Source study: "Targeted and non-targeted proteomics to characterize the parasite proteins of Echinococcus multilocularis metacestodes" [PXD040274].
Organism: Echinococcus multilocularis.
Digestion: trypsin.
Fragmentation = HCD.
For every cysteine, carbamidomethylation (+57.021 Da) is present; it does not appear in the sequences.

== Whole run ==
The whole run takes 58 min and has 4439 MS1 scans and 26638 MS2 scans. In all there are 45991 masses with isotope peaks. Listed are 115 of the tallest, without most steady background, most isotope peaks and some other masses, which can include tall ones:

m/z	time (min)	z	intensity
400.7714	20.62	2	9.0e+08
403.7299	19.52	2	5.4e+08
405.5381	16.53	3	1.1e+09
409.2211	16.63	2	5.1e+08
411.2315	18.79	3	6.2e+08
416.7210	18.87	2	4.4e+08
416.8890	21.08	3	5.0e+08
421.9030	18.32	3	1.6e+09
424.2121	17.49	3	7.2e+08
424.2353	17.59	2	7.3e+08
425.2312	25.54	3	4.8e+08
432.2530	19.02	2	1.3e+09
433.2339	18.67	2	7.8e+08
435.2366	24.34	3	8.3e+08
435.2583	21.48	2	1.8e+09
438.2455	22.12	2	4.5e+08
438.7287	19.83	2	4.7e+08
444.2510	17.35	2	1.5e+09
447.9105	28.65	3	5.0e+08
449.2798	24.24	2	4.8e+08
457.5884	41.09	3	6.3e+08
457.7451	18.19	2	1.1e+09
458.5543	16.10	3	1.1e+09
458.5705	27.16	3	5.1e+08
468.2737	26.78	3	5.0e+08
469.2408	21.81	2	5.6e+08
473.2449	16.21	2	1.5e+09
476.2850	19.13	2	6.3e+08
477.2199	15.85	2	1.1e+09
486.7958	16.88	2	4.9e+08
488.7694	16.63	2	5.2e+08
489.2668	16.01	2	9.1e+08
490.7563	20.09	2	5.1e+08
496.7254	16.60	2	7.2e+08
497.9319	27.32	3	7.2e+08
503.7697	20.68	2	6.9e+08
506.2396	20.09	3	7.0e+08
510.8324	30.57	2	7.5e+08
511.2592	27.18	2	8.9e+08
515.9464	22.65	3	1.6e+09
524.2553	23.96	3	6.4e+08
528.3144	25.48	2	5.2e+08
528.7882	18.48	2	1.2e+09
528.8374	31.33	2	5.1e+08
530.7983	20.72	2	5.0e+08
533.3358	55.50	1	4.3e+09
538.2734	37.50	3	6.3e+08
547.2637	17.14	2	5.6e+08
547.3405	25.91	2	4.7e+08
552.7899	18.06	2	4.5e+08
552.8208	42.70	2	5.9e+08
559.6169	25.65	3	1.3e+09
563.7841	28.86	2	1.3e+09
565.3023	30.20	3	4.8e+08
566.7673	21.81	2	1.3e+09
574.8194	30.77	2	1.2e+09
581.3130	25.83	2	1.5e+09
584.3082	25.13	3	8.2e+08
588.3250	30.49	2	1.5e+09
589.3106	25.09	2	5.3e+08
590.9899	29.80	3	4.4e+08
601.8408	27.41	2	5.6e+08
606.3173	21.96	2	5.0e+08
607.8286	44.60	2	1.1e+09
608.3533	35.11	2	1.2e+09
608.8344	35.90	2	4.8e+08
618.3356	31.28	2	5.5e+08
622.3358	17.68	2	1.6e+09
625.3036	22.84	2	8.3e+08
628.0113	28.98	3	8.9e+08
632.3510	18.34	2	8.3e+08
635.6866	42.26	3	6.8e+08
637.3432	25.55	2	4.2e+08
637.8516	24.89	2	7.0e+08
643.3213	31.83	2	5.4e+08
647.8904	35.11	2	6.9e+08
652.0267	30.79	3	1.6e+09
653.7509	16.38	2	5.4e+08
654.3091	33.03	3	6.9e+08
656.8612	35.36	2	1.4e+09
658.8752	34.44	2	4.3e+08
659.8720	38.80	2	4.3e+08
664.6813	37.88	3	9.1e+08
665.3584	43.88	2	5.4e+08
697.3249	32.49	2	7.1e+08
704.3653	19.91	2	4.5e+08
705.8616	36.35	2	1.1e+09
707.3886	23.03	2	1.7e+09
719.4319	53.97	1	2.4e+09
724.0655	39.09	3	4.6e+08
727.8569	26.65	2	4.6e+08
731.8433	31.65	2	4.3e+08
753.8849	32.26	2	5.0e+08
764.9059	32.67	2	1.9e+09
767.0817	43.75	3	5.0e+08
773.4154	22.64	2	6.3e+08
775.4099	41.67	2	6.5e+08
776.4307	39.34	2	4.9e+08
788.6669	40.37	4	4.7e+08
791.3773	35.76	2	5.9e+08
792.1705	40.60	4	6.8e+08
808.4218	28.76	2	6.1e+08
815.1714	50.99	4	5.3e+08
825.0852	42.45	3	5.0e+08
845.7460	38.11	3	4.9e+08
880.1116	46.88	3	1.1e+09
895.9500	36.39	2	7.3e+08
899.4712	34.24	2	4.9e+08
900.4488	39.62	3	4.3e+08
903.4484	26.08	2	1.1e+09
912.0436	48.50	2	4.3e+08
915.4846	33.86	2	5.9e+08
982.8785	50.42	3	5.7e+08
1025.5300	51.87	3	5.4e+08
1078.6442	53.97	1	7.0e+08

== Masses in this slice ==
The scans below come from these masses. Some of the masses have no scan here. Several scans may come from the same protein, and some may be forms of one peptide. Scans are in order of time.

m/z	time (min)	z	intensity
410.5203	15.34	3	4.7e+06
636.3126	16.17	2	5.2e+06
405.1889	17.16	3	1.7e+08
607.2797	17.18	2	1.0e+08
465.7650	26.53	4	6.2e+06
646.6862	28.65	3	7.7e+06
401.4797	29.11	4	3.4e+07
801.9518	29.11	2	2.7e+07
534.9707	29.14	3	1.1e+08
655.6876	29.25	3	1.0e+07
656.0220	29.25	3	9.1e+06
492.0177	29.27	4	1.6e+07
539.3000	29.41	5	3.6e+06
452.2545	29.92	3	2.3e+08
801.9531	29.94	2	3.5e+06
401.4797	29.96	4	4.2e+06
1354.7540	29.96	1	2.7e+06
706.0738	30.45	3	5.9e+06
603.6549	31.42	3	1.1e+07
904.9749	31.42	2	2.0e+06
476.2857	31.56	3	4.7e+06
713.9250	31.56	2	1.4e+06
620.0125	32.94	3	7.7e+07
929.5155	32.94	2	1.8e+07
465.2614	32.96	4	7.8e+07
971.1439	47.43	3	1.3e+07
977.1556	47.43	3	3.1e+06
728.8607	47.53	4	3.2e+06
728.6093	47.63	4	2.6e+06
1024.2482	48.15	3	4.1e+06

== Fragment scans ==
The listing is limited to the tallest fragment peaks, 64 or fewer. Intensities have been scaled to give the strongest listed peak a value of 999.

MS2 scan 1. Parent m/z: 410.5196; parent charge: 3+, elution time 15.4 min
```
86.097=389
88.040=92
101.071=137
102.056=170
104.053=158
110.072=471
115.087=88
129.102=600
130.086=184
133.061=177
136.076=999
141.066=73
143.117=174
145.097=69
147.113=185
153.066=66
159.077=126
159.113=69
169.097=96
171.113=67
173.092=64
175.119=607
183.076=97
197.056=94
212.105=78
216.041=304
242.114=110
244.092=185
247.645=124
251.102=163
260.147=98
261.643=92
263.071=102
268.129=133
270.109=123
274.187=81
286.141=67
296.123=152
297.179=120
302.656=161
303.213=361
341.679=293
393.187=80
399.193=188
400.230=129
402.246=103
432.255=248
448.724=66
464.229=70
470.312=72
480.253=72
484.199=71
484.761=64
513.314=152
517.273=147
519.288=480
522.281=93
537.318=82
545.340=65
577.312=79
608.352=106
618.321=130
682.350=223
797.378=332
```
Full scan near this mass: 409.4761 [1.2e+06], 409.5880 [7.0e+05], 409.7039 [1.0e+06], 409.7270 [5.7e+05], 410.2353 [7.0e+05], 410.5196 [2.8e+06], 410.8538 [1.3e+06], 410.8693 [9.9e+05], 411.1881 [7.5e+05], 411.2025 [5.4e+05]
Likeliest peptide: M[Oxidation]DAVDYSEKR
Assignment confidence: 99%
Also possible: none in contention
Protein: Elongation factor 1-alpha (EmuJ_000982200, A0A068YIV7)
Interpreted peaks:
175.119,y1
303.213,y2
432.255,y3
519.288,y4
260.147,y4++
682.350,y5
341.679,y5++
797.378,y6
399.193,y6++
448.724,y7++
263.071,b2
270.109,b3-CH4SO
286.141,internal DAV
88.040,immonium D
102.056,immonium E
104.053,immonium M
136.076,immonium Y

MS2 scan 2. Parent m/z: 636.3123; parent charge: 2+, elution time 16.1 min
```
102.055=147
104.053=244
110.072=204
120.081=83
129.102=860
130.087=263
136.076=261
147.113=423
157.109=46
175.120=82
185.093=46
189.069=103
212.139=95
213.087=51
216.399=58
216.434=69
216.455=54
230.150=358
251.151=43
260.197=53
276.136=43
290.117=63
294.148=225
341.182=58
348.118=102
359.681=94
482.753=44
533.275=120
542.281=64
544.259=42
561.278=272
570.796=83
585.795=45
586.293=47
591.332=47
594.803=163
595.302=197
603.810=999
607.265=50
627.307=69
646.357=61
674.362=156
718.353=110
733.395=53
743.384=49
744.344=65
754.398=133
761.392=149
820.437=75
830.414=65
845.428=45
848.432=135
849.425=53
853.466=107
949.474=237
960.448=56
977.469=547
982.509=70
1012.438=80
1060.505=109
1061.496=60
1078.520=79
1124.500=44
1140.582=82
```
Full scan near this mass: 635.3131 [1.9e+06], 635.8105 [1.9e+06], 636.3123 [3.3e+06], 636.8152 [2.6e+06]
Likeliest peptide: RFQEISSEM[Oxidation]K at M+1
Assignment confidence: 99%
Also possible: none in contention
Protein: Elongation factor 1-alpha (EmuJ_000982200, A0A068YIV7)
Interpreted peaks:
147.113,y1
294.148,y2
561.278,b4
674.362,b5
761.392,b6
848.432,b7
977.469,b8
1124.500,b9
129.102,y1-H2O
130.087,y1-NH3
230.150,y2-CH4SO
276.136,y2-H2O
743.384,b6-H2O
830.414,b7-H2O
960.448,b8-NH3
1060.505,b9-CH4SO
733.395,a6
820.437,a7
949.474,a8
603.810,prec-CH4SO++
102.055,immonium E
104.053,immonium M
120.081,immonium F

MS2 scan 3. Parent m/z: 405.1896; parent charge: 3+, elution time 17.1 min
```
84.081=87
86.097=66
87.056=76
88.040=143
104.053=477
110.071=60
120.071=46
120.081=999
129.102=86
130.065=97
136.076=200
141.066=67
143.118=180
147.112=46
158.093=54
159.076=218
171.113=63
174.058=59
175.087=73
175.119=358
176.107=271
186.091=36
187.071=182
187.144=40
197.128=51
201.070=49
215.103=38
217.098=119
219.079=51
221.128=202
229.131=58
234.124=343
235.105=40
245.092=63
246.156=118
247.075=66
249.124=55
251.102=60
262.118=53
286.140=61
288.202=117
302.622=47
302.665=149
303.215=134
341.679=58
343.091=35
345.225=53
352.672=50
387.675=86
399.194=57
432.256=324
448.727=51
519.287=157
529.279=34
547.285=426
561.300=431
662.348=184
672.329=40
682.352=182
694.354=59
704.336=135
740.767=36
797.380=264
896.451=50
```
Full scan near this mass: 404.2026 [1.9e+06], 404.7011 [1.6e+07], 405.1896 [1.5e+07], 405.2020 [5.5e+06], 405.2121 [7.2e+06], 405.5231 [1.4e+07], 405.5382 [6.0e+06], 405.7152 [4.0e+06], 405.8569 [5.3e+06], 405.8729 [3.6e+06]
Relative to scan 1, the neutral mass is about 15.99 Da lighter. Shared peaks include that scan's y2, y3, y4, y5, y5++, y6, y6++ and y7++. Shifted by that mass: scan 1's b2 to 247.075.
Likeliest peptide: MDAVDYSEKR
Assignment confidence: 99%
Also possible: none in contention
Protein: Elongation factor 1-alpha (EmuJ_000982200, A0A068YIV7)
Interpreted peaks:
175.119,y1
303.215,y2
432.256,y3
519.287,y4
682.352,y5
341.679,y5++
797.380,y6
399.194,y6++
896.451,y7
448.727,y7++
247.075,b2
158.093,y1-NH3
219.079,a2
286.140,internal DAV
84.081,immonium K-NH3
88.040,immonium D
104.053,immonium M
136.076,immonium Y

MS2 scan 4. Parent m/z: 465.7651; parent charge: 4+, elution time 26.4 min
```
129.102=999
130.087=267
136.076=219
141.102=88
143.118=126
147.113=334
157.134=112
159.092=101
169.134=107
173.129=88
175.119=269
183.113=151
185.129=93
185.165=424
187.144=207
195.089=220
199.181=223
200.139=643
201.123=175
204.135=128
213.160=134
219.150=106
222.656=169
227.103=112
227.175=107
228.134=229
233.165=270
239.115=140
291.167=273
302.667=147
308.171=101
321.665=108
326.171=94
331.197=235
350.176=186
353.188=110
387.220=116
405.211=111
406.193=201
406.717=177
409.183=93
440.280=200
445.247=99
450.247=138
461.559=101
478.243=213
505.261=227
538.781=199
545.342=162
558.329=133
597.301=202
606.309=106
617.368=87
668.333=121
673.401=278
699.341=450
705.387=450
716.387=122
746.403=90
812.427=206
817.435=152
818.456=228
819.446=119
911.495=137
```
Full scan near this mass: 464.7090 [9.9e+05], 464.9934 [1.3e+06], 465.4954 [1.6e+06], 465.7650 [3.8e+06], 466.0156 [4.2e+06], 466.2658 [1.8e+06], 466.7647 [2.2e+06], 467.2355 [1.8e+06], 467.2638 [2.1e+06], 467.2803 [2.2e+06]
Likeliest peptide: EKTHINLIVIGHVDSGK
Assignment confidence: 99%
Also possible: none in contention
Protein: Elongation factor 1-alpha (EmuJ_000982200, A0A068YIV7)
Interpreted peaks:
147.113,y1
204.135,y2
291.167,y3
406.193,y4
505.261,y5
321.665,y6++
699.341,y7
350.176,y7++
812.427,y8
406.717,y8++
911.495,y9
129.102,y1-H2O
130.087,y1-NH3
195.089,y4-NH3++
478.243,b4-H2O
353.188,b6-H2O++
818.456,b7-H2O
331.197,a3
308.171,internal IGH
409.183,internal GHVD

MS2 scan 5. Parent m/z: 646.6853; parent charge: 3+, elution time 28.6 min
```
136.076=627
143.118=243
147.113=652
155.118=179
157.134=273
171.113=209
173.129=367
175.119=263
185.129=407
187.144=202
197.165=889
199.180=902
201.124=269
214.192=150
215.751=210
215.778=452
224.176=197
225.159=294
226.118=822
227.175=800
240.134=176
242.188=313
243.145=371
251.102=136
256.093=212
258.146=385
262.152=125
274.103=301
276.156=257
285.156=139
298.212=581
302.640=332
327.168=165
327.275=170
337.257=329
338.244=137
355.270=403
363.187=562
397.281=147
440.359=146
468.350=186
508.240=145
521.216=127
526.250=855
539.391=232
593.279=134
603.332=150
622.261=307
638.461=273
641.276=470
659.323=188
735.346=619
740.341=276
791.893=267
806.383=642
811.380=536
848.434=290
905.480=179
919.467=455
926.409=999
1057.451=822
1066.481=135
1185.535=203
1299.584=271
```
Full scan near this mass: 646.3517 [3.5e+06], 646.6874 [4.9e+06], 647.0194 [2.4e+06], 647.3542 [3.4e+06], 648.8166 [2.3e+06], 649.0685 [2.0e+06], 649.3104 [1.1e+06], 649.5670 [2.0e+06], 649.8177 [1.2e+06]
Likeliest peptide: KLIIAVNKMDAVDYSEK at M+1
Assignment confidence: 99%
Also possible: none in contention
Protein: Elongation factor 1-alpha (EmuJ_000982200, A0A068YIV7)
Interpreted peaks:
147.113,y1
276.156,y2
363.187,y3
526.250,y4
641.276,y5
740.341,y6
811.380,y7
926.409,y8
1057.451,y9
1185.535,y10
593.279,y10++
1299.584,y11
735.346,y13++
791.893,y14++
848.434,y15++
242.188,b2
355.270,b3
468.350,b4
539.391,b5
638.461,b6
258.146,y2-H2O
508.240,y4-H2O
224.176,b2-H2O
225.159,b2-NH3
337.257,b3-H2O
338.244,b3-NH3
214.192,a2
327.275,a3
440.359,a4
143.118,internal AV-CO
157.134,internal IA-CO
171.113,internal AV
185.129,internal IA
199.180,internal LI-CO
227.175,internal LI
243.145,internal NK
251.102,internal YS
285.156,internal AVN
298.212,internal IIA
397.281,internal IIAV
136.076,immonium Y

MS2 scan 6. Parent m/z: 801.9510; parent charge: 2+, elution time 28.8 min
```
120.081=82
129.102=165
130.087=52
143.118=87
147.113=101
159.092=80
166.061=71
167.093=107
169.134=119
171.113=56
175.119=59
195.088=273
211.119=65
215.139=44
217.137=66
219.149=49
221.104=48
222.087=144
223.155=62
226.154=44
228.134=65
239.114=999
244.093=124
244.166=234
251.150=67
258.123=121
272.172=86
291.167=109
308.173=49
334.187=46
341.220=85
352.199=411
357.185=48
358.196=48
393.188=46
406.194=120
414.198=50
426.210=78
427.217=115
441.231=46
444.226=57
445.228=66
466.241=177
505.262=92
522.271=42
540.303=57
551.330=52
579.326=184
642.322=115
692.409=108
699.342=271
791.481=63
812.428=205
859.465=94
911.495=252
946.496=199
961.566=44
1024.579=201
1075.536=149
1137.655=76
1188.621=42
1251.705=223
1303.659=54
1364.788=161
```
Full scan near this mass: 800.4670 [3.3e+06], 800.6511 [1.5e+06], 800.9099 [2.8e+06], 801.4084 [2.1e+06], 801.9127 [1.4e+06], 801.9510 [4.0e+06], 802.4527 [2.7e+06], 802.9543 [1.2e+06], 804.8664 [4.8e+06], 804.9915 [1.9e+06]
Relative to scan 4, the neutral mass is about 257.14 Da lighter. The peaks in common include scan 4's y1, y3, y4, y5, y7, y8 and y9.
Likeliest peptide: THINLIVIGHVDSGK
Assignment confidence: 99%
Also possible: none in contention
Protein: Elongation factor 1-alpha (EmuJ_000982200, A0A068YIV7)
Interpreted peaks:
147.113,y1
291.167,y3
406.194,y4
505.262,y5
642.322,y6
699.342,y7
812.428,y8
911.495,y9
1024.579,y10
1137.655,y11
1251.705,y12
1364.788,y13
239.114,b2
352.199,b3
466.241,b4
579.326,b5
692.409,b6
791.481,b7
129.102,y1-H2O
130.087,y1-NH3
221.104,b2-H2O
334.187,b3-H2O
211.119,a2
551.330,a5
167.093,internal GH-CO
195.088,internal GH
223.155,internal HI-CO
228.134,internal IN
251.150,internal HI
308.173,internal IGH
341.220,internal INL
Likely co-fragmented peptide: GIQDLESGSSAATLPR (2+, m/z 801.41): b2 171.113, y1 175.119, y2 272.172, b4 414.198, y9 859.465, y10 946.496, y11 1075.536, y12 1188.621

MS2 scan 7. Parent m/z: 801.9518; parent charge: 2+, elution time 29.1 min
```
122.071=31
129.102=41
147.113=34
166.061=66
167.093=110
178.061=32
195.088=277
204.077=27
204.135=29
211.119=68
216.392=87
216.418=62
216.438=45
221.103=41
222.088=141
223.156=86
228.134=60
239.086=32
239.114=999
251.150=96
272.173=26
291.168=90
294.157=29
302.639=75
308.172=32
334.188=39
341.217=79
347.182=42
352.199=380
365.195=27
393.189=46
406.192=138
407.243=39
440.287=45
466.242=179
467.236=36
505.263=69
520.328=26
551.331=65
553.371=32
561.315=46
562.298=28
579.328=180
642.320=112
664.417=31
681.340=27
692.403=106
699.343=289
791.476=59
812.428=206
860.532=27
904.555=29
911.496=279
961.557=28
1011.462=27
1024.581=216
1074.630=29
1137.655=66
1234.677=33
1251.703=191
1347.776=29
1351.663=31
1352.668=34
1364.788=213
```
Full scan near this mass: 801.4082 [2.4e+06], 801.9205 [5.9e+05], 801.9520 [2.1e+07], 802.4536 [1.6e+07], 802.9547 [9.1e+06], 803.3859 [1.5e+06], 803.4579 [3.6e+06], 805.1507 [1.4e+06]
Same precursor as scan 6 and at about the same time. The peaks in common include that scan's y6, y7, y8, y9, y10, y11, y12 and y13.
Likeliest peptide: THINLIVIGHVDSGK
Assignment confidence: 99%
Also possible: none in contention
Protein: Elongation factor 1-alpha (EmuJ_000982200, A0A068YIV7)
Interpreted peaks:
147.113,y1
204.135,y2
291.168,y3
406.192,y4
505.263,y5
642.320,y6
699.343,y7
812.428,y8
911.496,y9
1024.581,y10
1137.655,y11
1251.703,y12
1364.788,y13
239.114,b2
352.199,b3
466.242,b4
579.328,b5
692.403,b6
791.476,b7
904.555,b8
129.102,y1-H2O
681.340,y7-H2O
1234.677,y12-NH3
1347.776,y13-NH3
221.103,b2-H2O
334.188,b3-H2O
561.315,b5-H2O
562.298,b5-NH3
211.119,a2
551.331,a5
664.417,a6
167.093,internal GH-CO
195.088,internal GH
223.156,internal HI-CO
228.134,internal IN
251.150,internal HI
294.157,internal GHV
308.172,internal IGH
341.217,internal INL
365.195,internal HIN
407.243,internal VIGH
440.287,internal NLIV

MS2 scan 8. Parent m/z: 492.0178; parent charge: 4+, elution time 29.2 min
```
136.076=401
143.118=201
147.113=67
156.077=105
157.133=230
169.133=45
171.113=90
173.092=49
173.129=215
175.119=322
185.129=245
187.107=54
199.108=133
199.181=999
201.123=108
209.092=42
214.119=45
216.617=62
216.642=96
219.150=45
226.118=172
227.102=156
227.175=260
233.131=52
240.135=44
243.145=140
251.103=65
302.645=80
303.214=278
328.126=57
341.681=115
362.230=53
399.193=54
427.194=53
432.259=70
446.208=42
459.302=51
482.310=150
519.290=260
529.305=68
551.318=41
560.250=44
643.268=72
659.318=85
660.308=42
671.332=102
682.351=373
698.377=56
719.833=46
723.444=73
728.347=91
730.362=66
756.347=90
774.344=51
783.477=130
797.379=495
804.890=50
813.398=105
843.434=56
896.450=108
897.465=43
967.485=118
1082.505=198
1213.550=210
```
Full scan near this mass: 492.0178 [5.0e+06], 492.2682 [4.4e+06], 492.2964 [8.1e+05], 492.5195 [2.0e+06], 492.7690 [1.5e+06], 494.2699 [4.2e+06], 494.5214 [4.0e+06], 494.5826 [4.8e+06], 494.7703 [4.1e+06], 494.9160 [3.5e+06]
Relative to scan 3, the neutral mass is about 751.50 Da heavier. Shared peaks include scan 3's y2, y3, y4, y5, y5++, y6, y6++ and y7.
Likeliest peptide: LIIAVNKMDAVDYSEKR
Assignment confidence: 99%
Also possible: none in contention
Protein: Elongation factor 1-alpha (EmuJ_000982200, A0A068YIV7)
Interpreted peaks:
175.119,y1
303.214,y2
432.259,y3
519.290,y4
682.351,y5
341.681,y5++
797.379,y6
399.193,y6++
896.450,y7
967.485,y8
1082.505,y9
1213.550,y10
671.332,y11++
728.347,y12++
813.398,y14++
227.175,b2
719.833,y12-NH3++
804.890,y14-NH3++
199.181,a2
143.118,internal AV-CO
157.133,internal IA-CO
171.113,internal AV
185.129,internal IA
214.119,internal VN
243.145,internal NK
251.103,internal YS
446.208,internal KMDA
136.076,immonium Y

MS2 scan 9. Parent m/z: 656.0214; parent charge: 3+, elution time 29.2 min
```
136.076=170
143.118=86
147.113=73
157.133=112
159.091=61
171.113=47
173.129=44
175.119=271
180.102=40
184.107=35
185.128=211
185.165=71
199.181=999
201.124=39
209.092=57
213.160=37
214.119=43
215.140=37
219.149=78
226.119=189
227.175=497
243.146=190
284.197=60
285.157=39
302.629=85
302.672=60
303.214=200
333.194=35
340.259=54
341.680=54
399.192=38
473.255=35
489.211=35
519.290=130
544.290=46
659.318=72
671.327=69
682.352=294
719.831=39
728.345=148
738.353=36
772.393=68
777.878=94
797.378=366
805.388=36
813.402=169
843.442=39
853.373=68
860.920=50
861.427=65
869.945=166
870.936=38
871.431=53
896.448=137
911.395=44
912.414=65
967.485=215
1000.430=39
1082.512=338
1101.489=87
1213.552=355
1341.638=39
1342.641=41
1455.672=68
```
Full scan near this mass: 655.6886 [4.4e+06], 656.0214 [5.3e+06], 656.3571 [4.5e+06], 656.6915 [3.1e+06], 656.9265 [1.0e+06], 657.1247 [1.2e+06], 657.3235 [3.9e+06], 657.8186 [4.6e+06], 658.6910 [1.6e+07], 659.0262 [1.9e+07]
Likeliest peptide: LIIAVNKMDAVDYSEKR at M+1
Assignment confidence: 99%
Also possible: none in contention
Protein: Elongation factor 1-alpha (EmuJ_000982200, A0A068YIV7)
Interpreted peaks:
175.119,y1
303.214,y2
519.290,y4
682.352,y5
341.680,y5++
797.378,y6
399.192,y6++
896.448,y7
967.485,y8
1082.512,y9
1213.552,y10
1341.638,y11
671.327,y11++
728.345,y12++
777.878,y13++
813.402,y14++
869.945,y15++
227.175,b2
340.259,b3
719.831,y12-NH3++
861.427,y15-NH3++
199.181,a2
143.118,internal AV-CO
157.133,internal IA-CO
171.113,internal AV
185.128,internal IA
214.119,internal VN
243.146,internal NK
284.197,internal IAV
285.157,internal AVN
473.255,internal VNKM
489.211,internal NKMD
136.076,immonium Y
1342.641,y11 isotope

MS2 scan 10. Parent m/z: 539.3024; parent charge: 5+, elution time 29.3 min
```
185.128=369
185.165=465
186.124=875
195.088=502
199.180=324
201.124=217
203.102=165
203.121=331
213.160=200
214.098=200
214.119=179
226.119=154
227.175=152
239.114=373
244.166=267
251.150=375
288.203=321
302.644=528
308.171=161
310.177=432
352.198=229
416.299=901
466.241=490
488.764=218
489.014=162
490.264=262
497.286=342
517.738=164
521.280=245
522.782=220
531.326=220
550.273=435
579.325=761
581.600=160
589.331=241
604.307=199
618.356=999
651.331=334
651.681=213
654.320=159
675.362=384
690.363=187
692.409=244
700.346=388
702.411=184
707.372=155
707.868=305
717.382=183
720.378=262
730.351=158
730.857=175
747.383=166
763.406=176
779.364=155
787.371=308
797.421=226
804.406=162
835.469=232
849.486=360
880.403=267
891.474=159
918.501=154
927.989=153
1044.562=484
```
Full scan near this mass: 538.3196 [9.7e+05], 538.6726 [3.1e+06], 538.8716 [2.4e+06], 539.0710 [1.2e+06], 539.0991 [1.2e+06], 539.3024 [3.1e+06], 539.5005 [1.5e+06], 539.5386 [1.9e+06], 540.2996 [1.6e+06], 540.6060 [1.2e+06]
Likeliest peptide: THINLIVIGHVDSGKSTSTGHLIYK at M+2
Assignment confidence: 90%
Also possible: none in contention
Protein: Elongation factor 1-alpha (EmuJ_000982200, A0A068YIV7)
Interpreted peaks:
310.177,y2
918.501,y8
747.383,y14++
239.114,b2
352.198,b3
466.241,b4
579.325,b5
692.409,b6

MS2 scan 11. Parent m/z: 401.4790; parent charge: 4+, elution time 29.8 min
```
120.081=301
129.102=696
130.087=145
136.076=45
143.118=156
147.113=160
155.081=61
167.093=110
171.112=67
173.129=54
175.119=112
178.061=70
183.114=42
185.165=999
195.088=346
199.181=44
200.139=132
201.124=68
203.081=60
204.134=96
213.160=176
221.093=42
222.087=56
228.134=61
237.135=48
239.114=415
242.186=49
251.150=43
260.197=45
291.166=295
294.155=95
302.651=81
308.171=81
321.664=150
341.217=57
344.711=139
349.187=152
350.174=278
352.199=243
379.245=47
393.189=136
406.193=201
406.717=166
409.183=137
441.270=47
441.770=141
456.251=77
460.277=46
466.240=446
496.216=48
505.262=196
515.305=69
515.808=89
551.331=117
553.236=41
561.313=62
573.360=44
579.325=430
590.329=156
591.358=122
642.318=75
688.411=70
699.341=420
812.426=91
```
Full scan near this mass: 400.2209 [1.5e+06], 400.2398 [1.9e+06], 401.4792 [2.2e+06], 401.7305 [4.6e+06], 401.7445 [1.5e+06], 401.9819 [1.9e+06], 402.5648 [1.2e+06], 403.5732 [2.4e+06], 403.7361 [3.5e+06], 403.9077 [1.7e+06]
Same neutral mass as scan 6, in a different charge state. Shared peaks include scan 6's b5, y1, y3, y4, y5, y6, y7 and y8.
Likeliest peptide: THINLIVIGHVDSGK
Assignment confidence: 99%
Also possible: none in contention
Protein: Elongation factor 1-alpha (EmuJ_000982200, A0A068YIV7)
Interpreted peaks:
147.113,y1
204.134,y2
291.166,y3
406.193,y4
505.262,y5
642.318,y6
321.664,y6++
699.341,y7
350.174,y7++
812.426,y8
406.717,y8++
456.251,y9++
239.114,b2
352.199,b3
466.240,b4
579.325,b5
129.102,y1-H2O
130.087,y1-NH3
195.088,y4-NH3++
561.313,b5-H2O
551.331,a5
143.118,internal IG-CO
171.112,internal IG
185.165,internal IV-CO
200.139,internal IN-CO
213.160,internal IV
228.134,internal IN
237.135,internal HV
251.150,internal HI
294.155,internal GHV
308.171,internal IGH
341.217,internal INL
409.183,internal GHVD

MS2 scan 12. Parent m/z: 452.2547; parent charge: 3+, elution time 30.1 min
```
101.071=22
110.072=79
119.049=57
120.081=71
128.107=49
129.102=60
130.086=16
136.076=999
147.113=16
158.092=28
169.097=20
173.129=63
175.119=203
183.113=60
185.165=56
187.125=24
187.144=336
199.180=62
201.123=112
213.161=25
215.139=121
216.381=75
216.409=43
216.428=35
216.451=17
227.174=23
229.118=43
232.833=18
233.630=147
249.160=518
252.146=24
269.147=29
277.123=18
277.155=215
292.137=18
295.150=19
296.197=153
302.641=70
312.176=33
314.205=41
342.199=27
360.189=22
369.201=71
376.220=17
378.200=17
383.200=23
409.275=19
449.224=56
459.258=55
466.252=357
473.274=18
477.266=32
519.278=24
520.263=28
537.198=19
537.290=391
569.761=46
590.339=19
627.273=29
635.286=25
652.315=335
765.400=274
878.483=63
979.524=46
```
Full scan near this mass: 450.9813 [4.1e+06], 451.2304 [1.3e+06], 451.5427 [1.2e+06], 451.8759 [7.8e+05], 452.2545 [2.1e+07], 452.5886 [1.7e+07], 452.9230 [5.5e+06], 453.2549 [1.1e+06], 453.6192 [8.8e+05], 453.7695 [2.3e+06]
Likeliest peptide: YLVTIIDAPGHR
Assignment confidence: 99%
Also possible: none in contention
Protein: Elongation factor 1-alpha (EmuJ_000982200, A0A068YIV7)
Interpreted peaks:
175.119,y1
312.176,y2
369.201,y3
466.252,y4
233.630,y4++
537.290,y5
269.147,y5++
652.315,y6
765.400,y7
383.200,y7++
878.483,y8
979.524,y9
277.155,b2
376.220,b3
477.266,b4
158.092,y1-NH3
295.150,y2-NH3
449.224,y4-NH3
520.263,y5-NH3
635.286,y6-NH3
459.258,b4-H2O
249.160,a2
169.097,internal AP
173.129,internal VT-CO
183.113,internal VT-H2O
185.165,internal LV-CO
187.144,internal TI-CO
199.180,internal II-CO
201.123,internal VT
213.161,internal LV
215.139,internal TI
227.174,internal II
229.118,internal ID
296.197,internal LVT-H2O
314.205,internal LVT
342.199,internal IID
110.072,immonium H
136.076,immonium Y

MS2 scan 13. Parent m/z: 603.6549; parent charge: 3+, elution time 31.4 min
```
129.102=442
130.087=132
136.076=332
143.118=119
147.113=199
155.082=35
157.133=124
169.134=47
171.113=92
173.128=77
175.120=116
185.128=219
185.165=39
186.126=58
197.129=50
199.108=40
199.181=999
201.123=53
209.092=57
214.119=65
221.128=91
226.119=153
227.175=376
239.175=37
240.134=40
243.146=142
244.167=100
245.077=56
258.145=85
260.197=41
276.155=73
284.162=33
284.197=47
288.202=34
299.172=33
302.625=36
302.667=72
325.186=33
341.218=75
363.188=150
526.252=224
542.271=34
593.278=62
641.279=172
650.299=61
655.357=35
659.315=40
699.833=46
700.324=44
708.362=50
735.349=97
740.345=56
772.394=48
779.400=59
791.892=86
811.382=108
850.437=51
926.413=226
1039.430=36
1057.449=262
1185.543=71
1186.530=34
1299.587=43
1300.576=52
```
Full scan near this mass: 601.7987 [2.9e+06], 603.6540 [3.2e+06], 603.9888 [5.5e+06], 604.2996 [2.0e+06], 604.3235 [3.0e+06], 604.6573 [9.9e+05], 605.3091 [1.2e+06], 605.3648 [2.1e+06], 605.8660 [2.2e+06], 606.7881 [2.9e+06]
Against scan 8, this peptide measures about 156.10 Da lighter. Shared peaks include scan 8's b2. Shifted by that mass: that scan's y2 to 147.113 (y1 here), y3 to 276.155 (y2 here), y4 to 363.188 (y3 here), y5 to 526.252 (y4 here), y6 to 641.279 (y5 here).
Likeliest peptide: LIIAVNKMDAVDYSEK
Assignment confidence: 99%
Also possible: none in contention
Protein: Elongation factor 1-alpha (EmuJ_000982200, A0A068YIV7)
Interpreted peaks:
147.113,y1
276.155,y2
363.188,y3
526.252,y4
641.279,y5
740.345,y6
811.382,y7
926.413,y8
1057.449,y9
1185.543,y10
593.278,y10++
1299.587,y11
650.299,y11++
699.833,y12++
735.349,y13++
791.892,y14++
227.175,b2
129.102,y1-H2O
130.087,y1-NH3
258.145,y2-H2O
1039.430,y9-H2O
199.181,a2
143.118,internal AV-CO
157.133,internal IA-CO
171.113,internal AV
185.128,internal IA
186.126,internal VN-CO
214.119,internal VN
243.146,internal NK
284.197,internal IAV
136.076,immonium Y

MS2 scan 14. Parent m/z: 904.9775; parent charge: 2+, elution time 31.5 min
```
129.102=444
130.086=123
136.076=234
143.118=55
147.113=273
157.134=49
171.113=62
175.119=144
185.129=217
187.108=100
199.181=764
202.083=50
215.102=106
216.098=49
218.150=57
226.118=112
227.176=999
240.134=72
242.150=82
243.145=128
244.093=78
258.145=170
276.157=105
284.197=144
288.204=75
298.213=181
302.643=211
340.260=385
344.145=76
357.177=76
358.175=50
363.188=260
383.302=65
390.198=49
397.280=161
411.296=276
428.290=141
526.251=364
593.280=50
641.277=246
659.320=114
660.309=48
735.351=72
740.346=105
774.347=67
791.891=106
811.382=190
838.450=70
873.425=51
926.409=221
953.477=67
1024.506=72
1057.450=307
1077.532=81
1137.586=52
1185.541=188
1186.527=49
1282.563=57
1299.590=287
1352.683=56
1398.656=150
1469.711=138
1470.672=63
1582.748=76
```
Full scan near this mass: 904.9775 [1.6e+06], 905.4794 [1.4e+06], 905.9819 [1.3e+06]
The same neutral mass as scan 13, at another charge and at about the same time. The peaks in common include that scan's y7, y8, y9, y10, y10++, y11, y13++ and y14++.
Likeliest peptide: LIIAVNKMDAVDYSEK
Assignment confidence: 99%
Also possible: none in contention
Protein: Elongation factor 1-alpha (EmuJ_000982200, A0A068YIV7)
Interpreted peaks:
147.113,y1
276.157,y2
363.188,y3
526.251,y4
641.277,y5
740.346,y6
811.382,y7
926.409,y8
1057.450,y9
1185.541,y10
593.280,y10++
1299.590,y11
1398.656,y12
735.351,y13++
791.891,y14++
227.176,b2
340.260,b3
411.296,b4
129.102,y1-H2O
130.086,y1-NH3
258.145,y2-H2O
1282.563,y11-NH3
199.181,a2
383.302,a4
143.118,internal AV-CO
157.134,internal IA-CO
171.113,internal AV
185.129,internal IA
187.108,internal VD-CO
215.102,internal VD
243.145,internal NK
284.197,internal IAV
298.213,internal IIA
397.280,internal IIAV
136.076,immonium Y

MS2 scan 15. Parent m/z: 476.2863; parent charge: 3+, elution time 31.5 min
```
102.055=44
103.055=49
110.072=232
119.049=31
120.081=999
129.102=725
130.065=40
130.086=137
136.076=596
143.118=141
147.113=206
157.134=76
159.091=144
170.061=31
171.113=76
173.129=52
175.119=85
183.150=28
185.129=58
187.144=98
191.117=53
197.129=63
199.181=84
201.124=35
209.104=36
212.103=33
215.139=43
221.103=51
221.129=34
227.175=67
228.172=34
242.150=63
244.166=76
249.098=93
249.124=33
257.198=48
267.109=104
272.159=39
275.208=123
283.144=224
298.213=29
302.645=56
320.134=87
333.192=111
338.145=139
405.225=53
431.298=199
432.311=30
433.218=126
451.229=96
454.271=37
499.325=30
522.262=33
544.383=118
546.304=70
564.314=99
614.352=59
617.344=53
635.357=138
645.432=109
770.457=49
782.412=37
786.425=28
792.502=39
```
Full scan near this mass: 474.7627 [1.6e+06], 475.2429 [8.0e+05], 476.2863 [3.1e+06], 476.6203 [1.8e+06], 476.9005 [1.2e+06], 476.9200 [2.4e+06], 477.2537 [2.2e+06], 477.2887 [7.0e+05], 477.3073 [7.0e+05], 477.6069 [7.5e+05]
Likeliest peptide: EHALLAFTLGVKK
Assignment confidence: 99%
Also possible: none in contention
Protein: Elongation factor 1-alpha (EmuJ_000982200, A0A068YIV7)
Interpreted peaks:
147.113,y1
275.208,y2
431.298,y4
544.383,y5
645.432,y6
792.502,y7
267.109,b2
338.145,b3
451.229,b4
564.314,b5
635.357,b6
782.412,b7
129.102,y1-H2O
130.086,y1-NH3
257.198,y2-H2O
249.098,b2-H2O
320.134,b3-H2O
433.218,b4-H2O
546.304,b5-H2O
617.344,b6-H2O
102.055,a1
143.118,internal LG-CO
157.134,internal AL-CO
171.113,internal LG
185.129,internal AL
187.144,internal TL-CO
197.129,internal TL-H2O
199.181,internal LL-CO
209.104,internal HA
215.139,internal TL
221.129,internal FT-CO
227.175,internal LL
228.172,internal VK
249.124,internal FT
272.159,internal TLG
298.213,internal ALL
110.072,immonium H
120.081,immonium F

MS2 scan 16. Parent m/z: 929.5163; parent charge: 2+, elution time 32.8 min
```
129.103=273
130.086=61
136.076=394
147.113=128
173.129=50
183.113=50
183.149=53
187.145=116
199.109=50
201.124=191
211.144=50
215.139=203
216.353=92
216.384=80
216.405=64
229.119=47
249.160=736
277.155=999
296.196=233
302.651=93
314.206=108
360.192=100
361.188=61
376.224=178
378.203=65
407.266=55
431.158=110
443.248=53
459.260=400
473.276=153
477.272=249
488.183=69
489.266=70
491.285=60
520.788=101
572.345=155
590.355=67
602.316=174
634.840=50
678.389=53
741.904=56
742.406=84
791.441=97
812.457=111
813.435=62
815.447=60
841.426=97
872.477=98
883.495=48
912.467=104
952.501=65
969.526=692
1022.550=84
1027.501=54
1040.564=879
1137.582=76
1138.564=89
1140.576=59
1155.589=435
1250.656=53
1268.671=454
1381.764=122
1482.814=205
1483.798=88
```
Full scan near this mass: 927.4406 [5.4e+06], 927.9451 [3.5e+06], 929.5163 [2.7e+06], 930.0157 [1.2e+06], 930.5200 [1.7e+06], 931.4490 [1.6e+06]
Relative to scan 12, the neutral mass is about 503.28 Da heavier. Recurring here: that scan's b2, b3 and b4. Moved by the same mass: that scan's y1 to 678.389 (y5 here), y2 to 815.447 (y6 here), y3 to 872.477 (y7 here), y4 to 969.526 (y8 here), y5 to 1040.564 (y9 here).
Likeliest peptide: YLVTIIDAPGHRDFIK
Assignment confidence: 99%
Also possible: none in contention
Protein: Elongation factor 1-alpha (EmuJ_000982200, A0A068YIV7)
Interpreted peaks:
147.113,y1
407.266,y3
678.389,y5
815.447,y6
872.477,y7
969.526,y8
1040.564,y9
520.788,y9++
1155.589,y10
1268.671,y11
634.840,y11++
1381.764,y12
1482.814,y13
741.904,y13++
791.441,y14++
277.155,b2
376.224,b3
477.272,b4
590.355,b5
129.103,y1-H2O
130.086,y1-NH3
952.501,y8-NH3
1022.550,y9-H2O
1137.582,y10-H2O
1138.564,y10-NH3
1250.656,y11-H2O
459.260,b4-H2O
572.345,b5-H2O
249.160,a2
173.129,internal VT-CO
183.113,internal VT-H2O
187.145,internal TI-CO
201.124,internal VT
215.139,internal TI
229.119,internal ID
296.196,internal LVT-H2O
314.206,internal LVT
443.248,internal TIID
136.076,immonium Y
742.406,y13++ isotope

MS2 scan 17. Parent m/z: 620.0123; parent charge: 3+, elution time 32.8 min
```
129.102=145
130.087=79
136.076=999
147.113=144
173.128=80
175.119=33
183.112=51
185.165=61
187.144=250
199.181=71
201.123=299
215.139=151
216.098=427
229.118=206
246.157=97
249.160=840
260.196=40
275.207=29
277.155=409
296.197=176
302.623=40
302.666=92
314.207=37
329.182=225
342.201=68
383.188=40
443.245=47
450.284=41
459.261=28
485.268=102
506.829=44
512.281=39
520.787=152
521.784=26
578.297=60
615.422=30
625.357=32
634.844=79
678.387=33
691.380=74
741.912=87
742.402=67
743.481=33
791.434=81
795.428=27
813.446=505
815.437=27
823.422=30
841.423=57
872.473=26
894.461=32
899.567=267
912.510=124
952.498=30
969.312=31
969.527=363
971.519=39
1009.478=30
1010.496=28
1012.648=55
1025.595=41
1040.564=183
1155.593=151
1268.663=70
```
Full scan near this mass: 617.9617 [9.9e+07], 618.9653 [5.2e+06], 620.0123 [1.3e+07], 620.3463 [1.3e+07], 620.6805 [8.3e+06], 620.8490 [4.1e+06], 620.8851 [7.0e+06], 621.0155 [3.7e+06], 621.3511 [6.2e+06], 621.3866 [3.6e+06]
Same neutral mass as scan 16, in a different charge state and at about the same time. Recurring here: scan 16's y8, y9, y9++, y10, y11, y11++, y13++ and y14++.
Likeliest peptide: YLVTIIDAPGHRDFIK
Assignment confidence: 99%
Also possible: none in contention
Protein: Elongation factor 1-alpha (EmuJ_000982200, A0A068YIV7)
Interpreted peaks:
147.113,y1
260.196,y2
678.387,y5
815.437,y6
872.473,y7
969.527,y8
485.268,y8++
1040.564,y9
520.787,y9++
1155.593,y10
578.297,y10++
1268.663,y11
634.844,y11++
691.380,y12++
741.912,y13++
791.434,y14++
277.155,b2
129.102,y1-H2O
130.087,y1-NH3
952.498,y8-NH3
512.281,y9-NH3++
459.261,b4-H2O
249.160,a2
173.128,internal VT-CO
183.112,internal VT-H2O
187.144,internal TI-CO
201.123,internal VT
215.139,internal TI
296.197,internal LVT-H2O
314.207,internal LVT
136.076,immonium Y
Likely co-fragmented peptide: DLIGVQNLIKK (2+, m/z 620.89): b2 229.118, y2 275.207, b3 342.201, y5 615.422, y6 743.481, y8 899.567, y9 1012.648

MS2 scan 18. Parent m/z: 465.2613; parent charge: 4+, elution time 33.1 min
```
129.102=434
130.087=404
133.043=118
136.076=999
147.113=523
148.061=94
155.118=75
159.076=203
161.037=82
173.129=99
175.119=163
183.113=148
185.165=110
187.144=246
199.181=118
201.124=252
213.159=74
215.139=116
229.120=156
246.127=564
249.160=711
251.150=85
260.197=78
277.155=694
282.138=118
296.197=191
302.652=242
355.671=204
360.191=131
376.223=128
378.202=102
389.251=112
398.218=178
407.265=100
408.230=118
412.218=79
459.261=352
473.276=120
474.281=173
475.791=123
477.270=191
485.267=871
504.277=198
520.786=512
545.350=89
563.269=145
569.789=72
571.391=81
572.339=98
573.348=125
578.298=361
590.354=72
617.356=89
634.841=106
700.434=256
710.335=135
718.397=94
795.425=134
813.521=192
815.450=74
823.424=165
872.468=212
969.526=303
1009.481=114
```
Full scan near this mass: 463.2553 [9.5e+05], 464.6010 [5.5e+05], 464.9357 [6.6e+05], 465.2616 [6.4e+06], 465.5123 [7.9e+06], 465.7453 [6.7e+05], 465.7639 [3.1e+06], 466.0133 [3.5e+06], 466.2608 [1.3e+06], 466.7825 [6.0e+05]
Same neutral mass as scan 17, at another charge and at about the same time. The peaks in common include that scan's y2, y6, y7, y8, y8++, y9++, y10++ and y11++.
Likeliest peptide: YLVTIIDAPGHRDFIK
Assignment confidence: 99%
Also possible: none in contention
Protein: Elongation factor 1-alpha (EmuJ_000982200, A0A068YIV7)
Interpreted peaks:
147.113,y1
260.197,y2
407.265,y3
815.450,y6
408.230,y6++
872.468,y7
969.526,y8
485.267,y8++
520.786,y9++
578.298,y10++
634.841,y11++
277.155,b2
376.223,b3
477.270,b4
590.354,b5
129.102,y1-H2O
130.087,y1-NH3
504.277,y4-H2O
569.789,y10-NH3++
459.261,b4-H2O
572.339,b5-H2O
249.160,a2
173.129,internal VT-CO
183.113,internal VT-H2O
185.165,internal LV-CO
187.144,internal TI-CO
201.124,internal VT
213.159,internal LV
215.139,internal TI
229.120,internal ID
563.269,internal PGHRD
710.335,internal PGHRDF
136.076,immonium Y

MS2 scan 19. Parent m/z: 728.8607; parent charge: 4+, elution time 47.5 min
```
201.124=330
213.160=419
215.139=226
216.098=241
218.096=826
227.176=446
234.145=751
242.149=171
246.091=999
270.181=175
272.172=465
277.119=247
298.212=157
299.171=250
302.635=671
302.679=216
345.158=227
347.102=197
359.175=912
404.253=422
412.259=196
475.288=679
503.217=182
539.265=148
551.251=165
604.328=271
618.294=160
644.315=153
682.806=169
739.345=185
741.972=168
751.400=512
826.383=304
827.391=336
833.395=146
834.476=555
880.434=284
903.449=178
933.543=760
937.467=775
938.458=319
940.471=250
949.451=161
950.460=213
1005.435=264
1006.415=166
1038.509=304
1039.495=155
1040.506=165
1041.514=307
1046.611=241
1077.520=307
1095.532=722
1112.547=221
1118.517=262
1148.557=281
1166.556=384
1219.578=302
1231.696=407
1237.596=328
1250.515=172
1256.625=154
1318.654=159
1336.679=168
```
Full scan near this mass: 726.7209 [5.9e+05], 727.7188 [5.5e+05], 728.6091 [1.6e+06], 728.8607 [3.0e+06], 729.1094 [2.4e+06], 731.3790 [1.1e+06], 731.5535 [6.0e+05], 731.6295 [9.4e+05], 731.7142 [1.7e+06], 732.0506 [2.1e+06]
Likeliest peptide: NMITGTSQADCAILVVAAGTGEFEAGISK at M+1
Assignment confidence: 99%
Also possible: none in contention
Protein: Elongation factor 1-alpha (EmuJ_000982200, A0A068YIV7)
Interpreted peaks:
234.145,y2
404.253,y4
475.288,y5
604.328,y6
751.400,y7
880.434,y8
937.467,y9
1038.509,y10
1095.532,y11
1166.556,y12
1237.596,y13
1336.679,y14
246.091,b2
359.175,b3
618.294,b6
833.395,b8
1250.515,b12
1077.520,y11-H2O
539.265,y11-H2O++
1148.557,y12-H2O
1219.578,y13-H2O
1318.654,y14-H2O
218.096,a2
201.124,internal IS
213.160,internal LV
215.139,internal IT
216.098,internal SQ
227.176,internal IL
242.149,internal VAA
270.181,internal VVA
277.119,internal EF
298.212,internal AIL
299.171,internal VAAG
345.158,internal CAI
347.102,internal ADC

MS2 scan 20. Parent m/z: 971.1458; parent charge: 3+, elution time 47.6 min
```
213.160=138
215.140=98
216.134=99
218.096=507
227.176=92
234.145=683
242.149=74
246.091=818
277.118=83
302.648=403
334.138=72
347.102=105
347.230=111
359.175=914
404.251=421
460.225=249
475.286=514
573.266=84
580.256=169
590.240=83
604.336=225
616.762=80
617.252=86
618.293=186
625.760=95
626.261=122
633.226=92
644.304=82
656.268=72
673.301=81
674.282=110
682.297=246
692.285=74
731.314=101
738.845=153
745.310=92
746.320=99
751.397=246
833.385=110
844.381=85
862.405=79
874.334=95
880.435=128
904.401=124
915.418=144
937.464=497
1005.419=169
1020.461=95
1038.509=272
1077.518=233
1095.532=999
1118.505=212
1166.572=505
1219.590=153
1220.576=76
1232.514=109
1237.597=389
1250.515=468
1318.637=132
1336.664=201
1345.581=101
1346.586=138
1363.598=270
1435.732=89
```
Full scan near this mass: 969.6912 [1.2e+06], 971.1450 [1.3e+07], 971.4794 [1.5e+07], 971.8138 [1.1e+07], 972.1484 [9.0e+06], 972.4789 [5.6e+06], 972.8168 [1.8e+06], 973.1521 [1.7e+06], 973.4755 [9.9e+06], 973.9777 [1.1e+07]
Likeliest peptide: NMITGTSQADCAILVVAAGTGEFEAGISK
Assignment confidence: 99%
Also possible: none in contention
Protein: Elongation factor 1-alpha (EmuJ_000982200, A0A068YIV7)
Interpreted peaks:
234.145,y2
347.230,y3
404.251,y4
475.286,y5
604.336,y6
751.397,y7
880.435,y8
937.464,y9
1038.509,y10
1095.532,y11
1166.572,y12
1237.597,y13
1336.664,y14
1435.732,y15
246.091,b2
359.175,b3
460.225,b4
618.293,b6
833.385,b8
1250.515,b12
1363.598,b13
216.134,y2-H2O
1077.518,y11-H2O
1219.590,y13-H2O
1220.576,y13-NH3
1232.514,b12-H2O
1345.581,b13-H2O
1346.586,b13-NH3
218.096,a2
213.160,internal LV
215.140,internal IT
227.176,internal IL
242.149,internal VAA
277.118,internal EF
334.138,internal GEF
347.102,internal ADC

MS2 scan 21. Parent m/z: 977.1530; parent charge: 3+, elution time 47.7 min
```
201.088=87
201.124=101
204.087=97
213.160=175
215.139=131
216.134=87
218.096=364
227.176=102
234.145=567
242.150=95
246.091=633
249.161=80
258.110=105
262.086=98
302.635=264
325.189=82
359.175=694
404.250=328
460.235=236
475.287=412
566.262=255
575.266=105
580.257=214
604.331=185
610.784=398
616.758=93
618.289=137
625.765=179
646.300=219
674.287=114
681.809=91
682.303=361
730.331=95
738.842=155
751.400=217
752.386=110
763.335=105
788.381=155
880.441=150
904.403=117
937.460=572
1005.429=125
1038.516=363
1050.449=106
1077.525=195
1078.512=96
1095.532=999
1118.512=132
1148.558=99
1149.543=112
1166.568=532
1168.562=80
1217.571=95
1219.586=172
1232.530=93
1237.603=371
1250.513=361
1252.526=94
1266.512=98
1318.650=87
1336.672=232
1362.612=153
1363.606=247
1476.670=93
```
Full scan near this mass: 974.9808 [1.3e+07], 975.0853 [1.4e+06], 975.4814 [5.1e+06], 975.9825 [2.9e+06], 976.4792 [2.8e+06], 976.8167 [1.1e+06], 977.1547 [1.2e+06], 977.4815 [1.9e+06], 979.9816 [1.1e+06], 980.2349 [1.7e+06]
Likeliest peptide: NM[Oxidation]ITGTSQADCAILVVAAGTGEFEAGISK at M+2
Assignment confidence: 90%
Also possible: none in contention
Protein: Elongation factor 1-alpha (EmuJ_000982200, A0A068YIV7)
Interpreted peaks:
234.145,y2
404.250,y4
475.287,y5
604.331,y6
751.400,y7
880.441,y8
937.460,y9
1038.516,y10
1095.532,y11
1166.568,y12
1237.603,y13
1336.672,y14
262.086,b2
1266.512,b12
216.134,y2-H2O
460.235,y9-H2O++
1077.525,y11-H2O
1078.512,y11-NH3
1148.558,y12-H2O
1149.543,y12-NH3
1219.586,y13-H2O
201.088,internal EA
201.124,internal IS
213.160,internal LV
215.139,internal IT
227.176,internal IL
242.150,internal VAA
258.110,internal EAG

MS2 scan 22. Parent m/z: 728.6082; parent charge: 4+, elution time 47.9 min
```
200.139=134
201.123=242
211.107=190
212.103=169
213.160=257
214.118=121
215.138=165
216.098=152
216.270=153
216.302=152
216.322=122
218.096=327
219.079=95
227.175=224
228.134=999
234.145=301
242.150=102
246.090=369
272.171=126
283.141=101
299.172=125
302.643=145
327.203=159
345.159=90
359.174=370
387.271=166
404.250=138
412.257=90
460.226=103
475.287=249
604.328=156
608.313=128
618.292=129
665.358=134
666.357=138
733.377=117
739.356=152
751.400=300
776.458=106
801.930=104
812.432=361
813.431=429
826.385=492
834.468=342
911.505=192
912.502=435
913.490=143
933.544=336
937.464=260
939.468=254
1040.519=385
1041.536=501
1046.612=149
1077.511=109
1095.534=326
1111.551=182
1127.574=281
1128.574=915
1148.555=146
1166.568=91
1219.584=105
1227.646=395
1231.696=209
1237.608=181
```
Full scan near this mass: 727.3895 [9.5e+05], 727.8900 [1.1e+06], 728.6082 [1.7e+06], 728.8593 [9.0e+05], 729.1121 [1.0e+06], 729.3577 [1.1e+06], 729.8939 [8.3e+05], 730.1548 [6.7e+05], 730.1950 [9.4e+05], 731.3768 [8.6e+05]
Same neutral mass as scan 20, in a different charge state and at about the same time. The peaks in common include that scan's y4, y5, y6, y7, y9, y11, y12 and y13.
Likeliest peptide: NMITGTSQADCAILVVAAGTGEFEAGISK
Assignment confidence: 90%
Also possible: none in contention
Protein: Elongation factor 1-alpha (EmuJ_000982200, A0A068YIV7)
Interpreted peaks:
234.145,y2
404.250,y4
475.287,y5
604.328,y6
751.400,y7
937.464,y9
1095.534,y11
1166.568,y12
1237.608,y13
246.090,b2
359.174,b3
460.226,b4
618.292,b6
1077.511,y11-H2O
1148.555,y12-H2O
1219.584,y13-H2O
218.096,a2
216.098,internal GTG
242.150,internal VAA
299.172,internal VAAG
345.159,internal CAI

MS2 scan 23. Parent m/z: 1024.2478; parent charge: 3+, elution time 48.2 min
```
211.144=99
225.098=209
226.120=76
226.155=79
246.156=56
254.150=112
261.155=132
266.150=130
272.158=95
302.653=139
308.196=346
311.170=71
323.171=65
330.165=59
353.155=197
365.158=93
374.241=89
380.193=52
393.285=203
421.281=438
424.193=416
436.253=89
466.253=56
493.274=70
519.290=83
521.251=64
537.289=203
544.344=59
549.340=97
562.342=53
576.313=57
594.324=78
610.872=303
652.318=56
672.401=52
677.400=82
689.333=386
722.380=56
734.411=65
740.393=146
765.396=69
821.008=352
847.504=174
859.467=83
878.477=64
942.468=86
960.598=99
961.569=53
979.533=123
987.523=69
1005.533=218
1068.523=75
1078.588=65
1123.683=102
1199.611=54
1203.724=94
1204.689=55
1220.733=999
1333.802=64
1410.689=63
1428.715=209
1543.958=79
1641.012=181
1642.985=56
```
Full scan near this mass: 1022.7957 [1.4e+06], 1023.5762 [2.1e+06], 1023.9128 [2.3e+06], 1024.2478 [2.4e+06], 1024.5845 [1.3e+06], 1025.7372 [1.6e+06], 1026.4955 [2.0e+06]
Likeliest peptide: GITIDIALWKFETPKYLVTIIDAPGHR at M+3
Assignment confidence: 90%
Also possible: none in contention
Protein: Elongation factor 1-alpha (EmuJ_000982200, A0A068YIV7)
Interpreted peaks:
466.253,y4
537.289,y5
652.318,y6
765.396,y7
878.477,y8
979.533,y9
1078.588,y10
272.158,b3
254.150,b3-H2O

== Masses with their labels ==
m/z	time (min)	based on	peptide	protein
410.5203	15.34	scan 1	M[Oxidation]DAVDYSEKR	Elongation factor 1-alpha (A0A068YIV7)
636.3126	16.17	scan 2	RFQEISSEM[Oxidation]K at M+1	Elongation factor 1-alpha (A0A068YIV7)
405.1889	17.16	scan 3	MDAVDYSEKR	Elongation factor 1-alpha (A0A068YIV7)
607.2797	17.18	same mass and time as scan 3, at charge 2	MDAVDYSEKR	Elongation factor 1-alpha (A0A068YIV7)
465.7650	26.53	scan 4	EKTHINLIVIGHVDSGK	Elongation factor 1-alpha (A0A068YIV7)
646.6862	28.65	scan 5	KLIIAVNKMDAVDYSEK at M+1	Elongation factor 1-alpha (A0A068YIV7)
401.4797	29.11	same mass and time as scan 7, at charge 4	THINLIVIGHVDSGK	Elongation factor 1-alpha (A0A068YIV7)
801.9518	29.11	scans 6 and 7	THINLIVIGHVDSGK	Elongation factor 1-alpha (A0A068YIV7)
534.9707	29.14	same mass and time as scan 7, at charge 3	THINLIVIGHVDSGK	Elongation factor 1-alpha (A0A068YIV7)
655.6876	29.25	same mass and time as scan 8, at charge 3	LIIAVNKMDAVDYSEKR	Elongation factor 1-alpha (A0A068YIV7)
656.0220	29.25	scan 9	LIIAVNKMDAVDYSEKR at M+1	Elongation factor 1-alpha (A0A068YIV7)
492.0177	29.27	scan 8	LIIAVNKMDAVDYSEKR	Elongation factor 1-alpha (A0A068YIV7)
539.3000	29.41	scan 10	THINLIVIGHVDSGKSTSTGHLIYK at M+2	Elongation factor 1-alpha (A0A068YIV7)
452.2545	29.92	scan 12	YLVTIIDAPGHR	Elongation factor 1-alpha (A0A068YIV7)
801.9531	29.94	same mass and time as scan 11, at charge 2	THINLIVIGHVDSGK	Elongation factor 1-alpha (A0A068YIV7)
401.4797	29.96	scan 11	THINLIVIGHVDSGK	Elongation factor 1-alpha (A0A068YIV7)
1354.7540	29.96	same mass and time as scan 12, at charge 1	YLVTIIDAPGHR	Elongation factor 1-alpha (A0A068YIV7)
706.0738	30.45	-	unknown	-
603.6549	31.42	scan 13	LIIAVNKMDAVDYSEK	Elongation factor 1-alpha (A0A068YIV7)
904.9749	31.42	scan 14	LIIAVNKMDAVDYSEK	Elongation factor 1-alpha (A0A068YIV7)
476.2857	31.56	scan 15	EHALLAFTLGVKK	Elongation factor 1-alpha (A0A068YIV7)
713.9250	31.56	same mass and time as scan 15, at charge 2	EHALLAFTLGVKK	Elongation factor 1-alpha (A0A068YIV7)
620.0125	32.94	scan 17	YLVTIIDAPGHRDFIK	Elongation factor 1-alpha (A0A068YIV7)
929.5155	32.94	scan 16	YLVTIIDAPGHRDFIK	Elongation factor 1-alpha (A0A068YIV7)
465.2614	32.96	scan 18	YLVTIIDAPGHRDFIK	Elongation factor 1-alpha (A0A068YIV7)
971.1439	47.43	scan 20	NMITGTSQADCAILVVAAGTGEFEAGISK	Elongation factor 1-alpha (A0A068YIV7)
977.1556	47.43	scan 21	NM[Oxidation]ITGTSQADCAILVVAAGTGEFEAGISK at M+2	Elongation factor 1-alpha (A0A068YIV7)
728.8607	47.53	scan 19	NMITGTSQADCAILVVAAGTGEFEAGISK at M+1	Elongation factor 1-alpha (A0A068YIV7)
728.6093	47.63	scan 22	NMITGTSQADCAILVVAAGTGEFEAGISK	Elongation factor 1-alpha (A0A068YIV7)
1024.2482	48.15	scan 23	GITIDIALWKFETPKYLVTIIDAPGHR at M+3	Elongation factor 1-alpha (A0A068YIV7)

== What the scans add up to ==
- Scans 1, 2, 3, 4, 5, 6, 7, 8, 9, 10, 11, 12, 13, 14, 15, 16, 17, 18, 19, 20, 21, 22 and 23: 13 peptides of Elongation factor 1-alpha (EmuJ_000982200, A0A068YIV7). These scans cover residues 31-57, 97-156 and 162-200 of its 475 residues.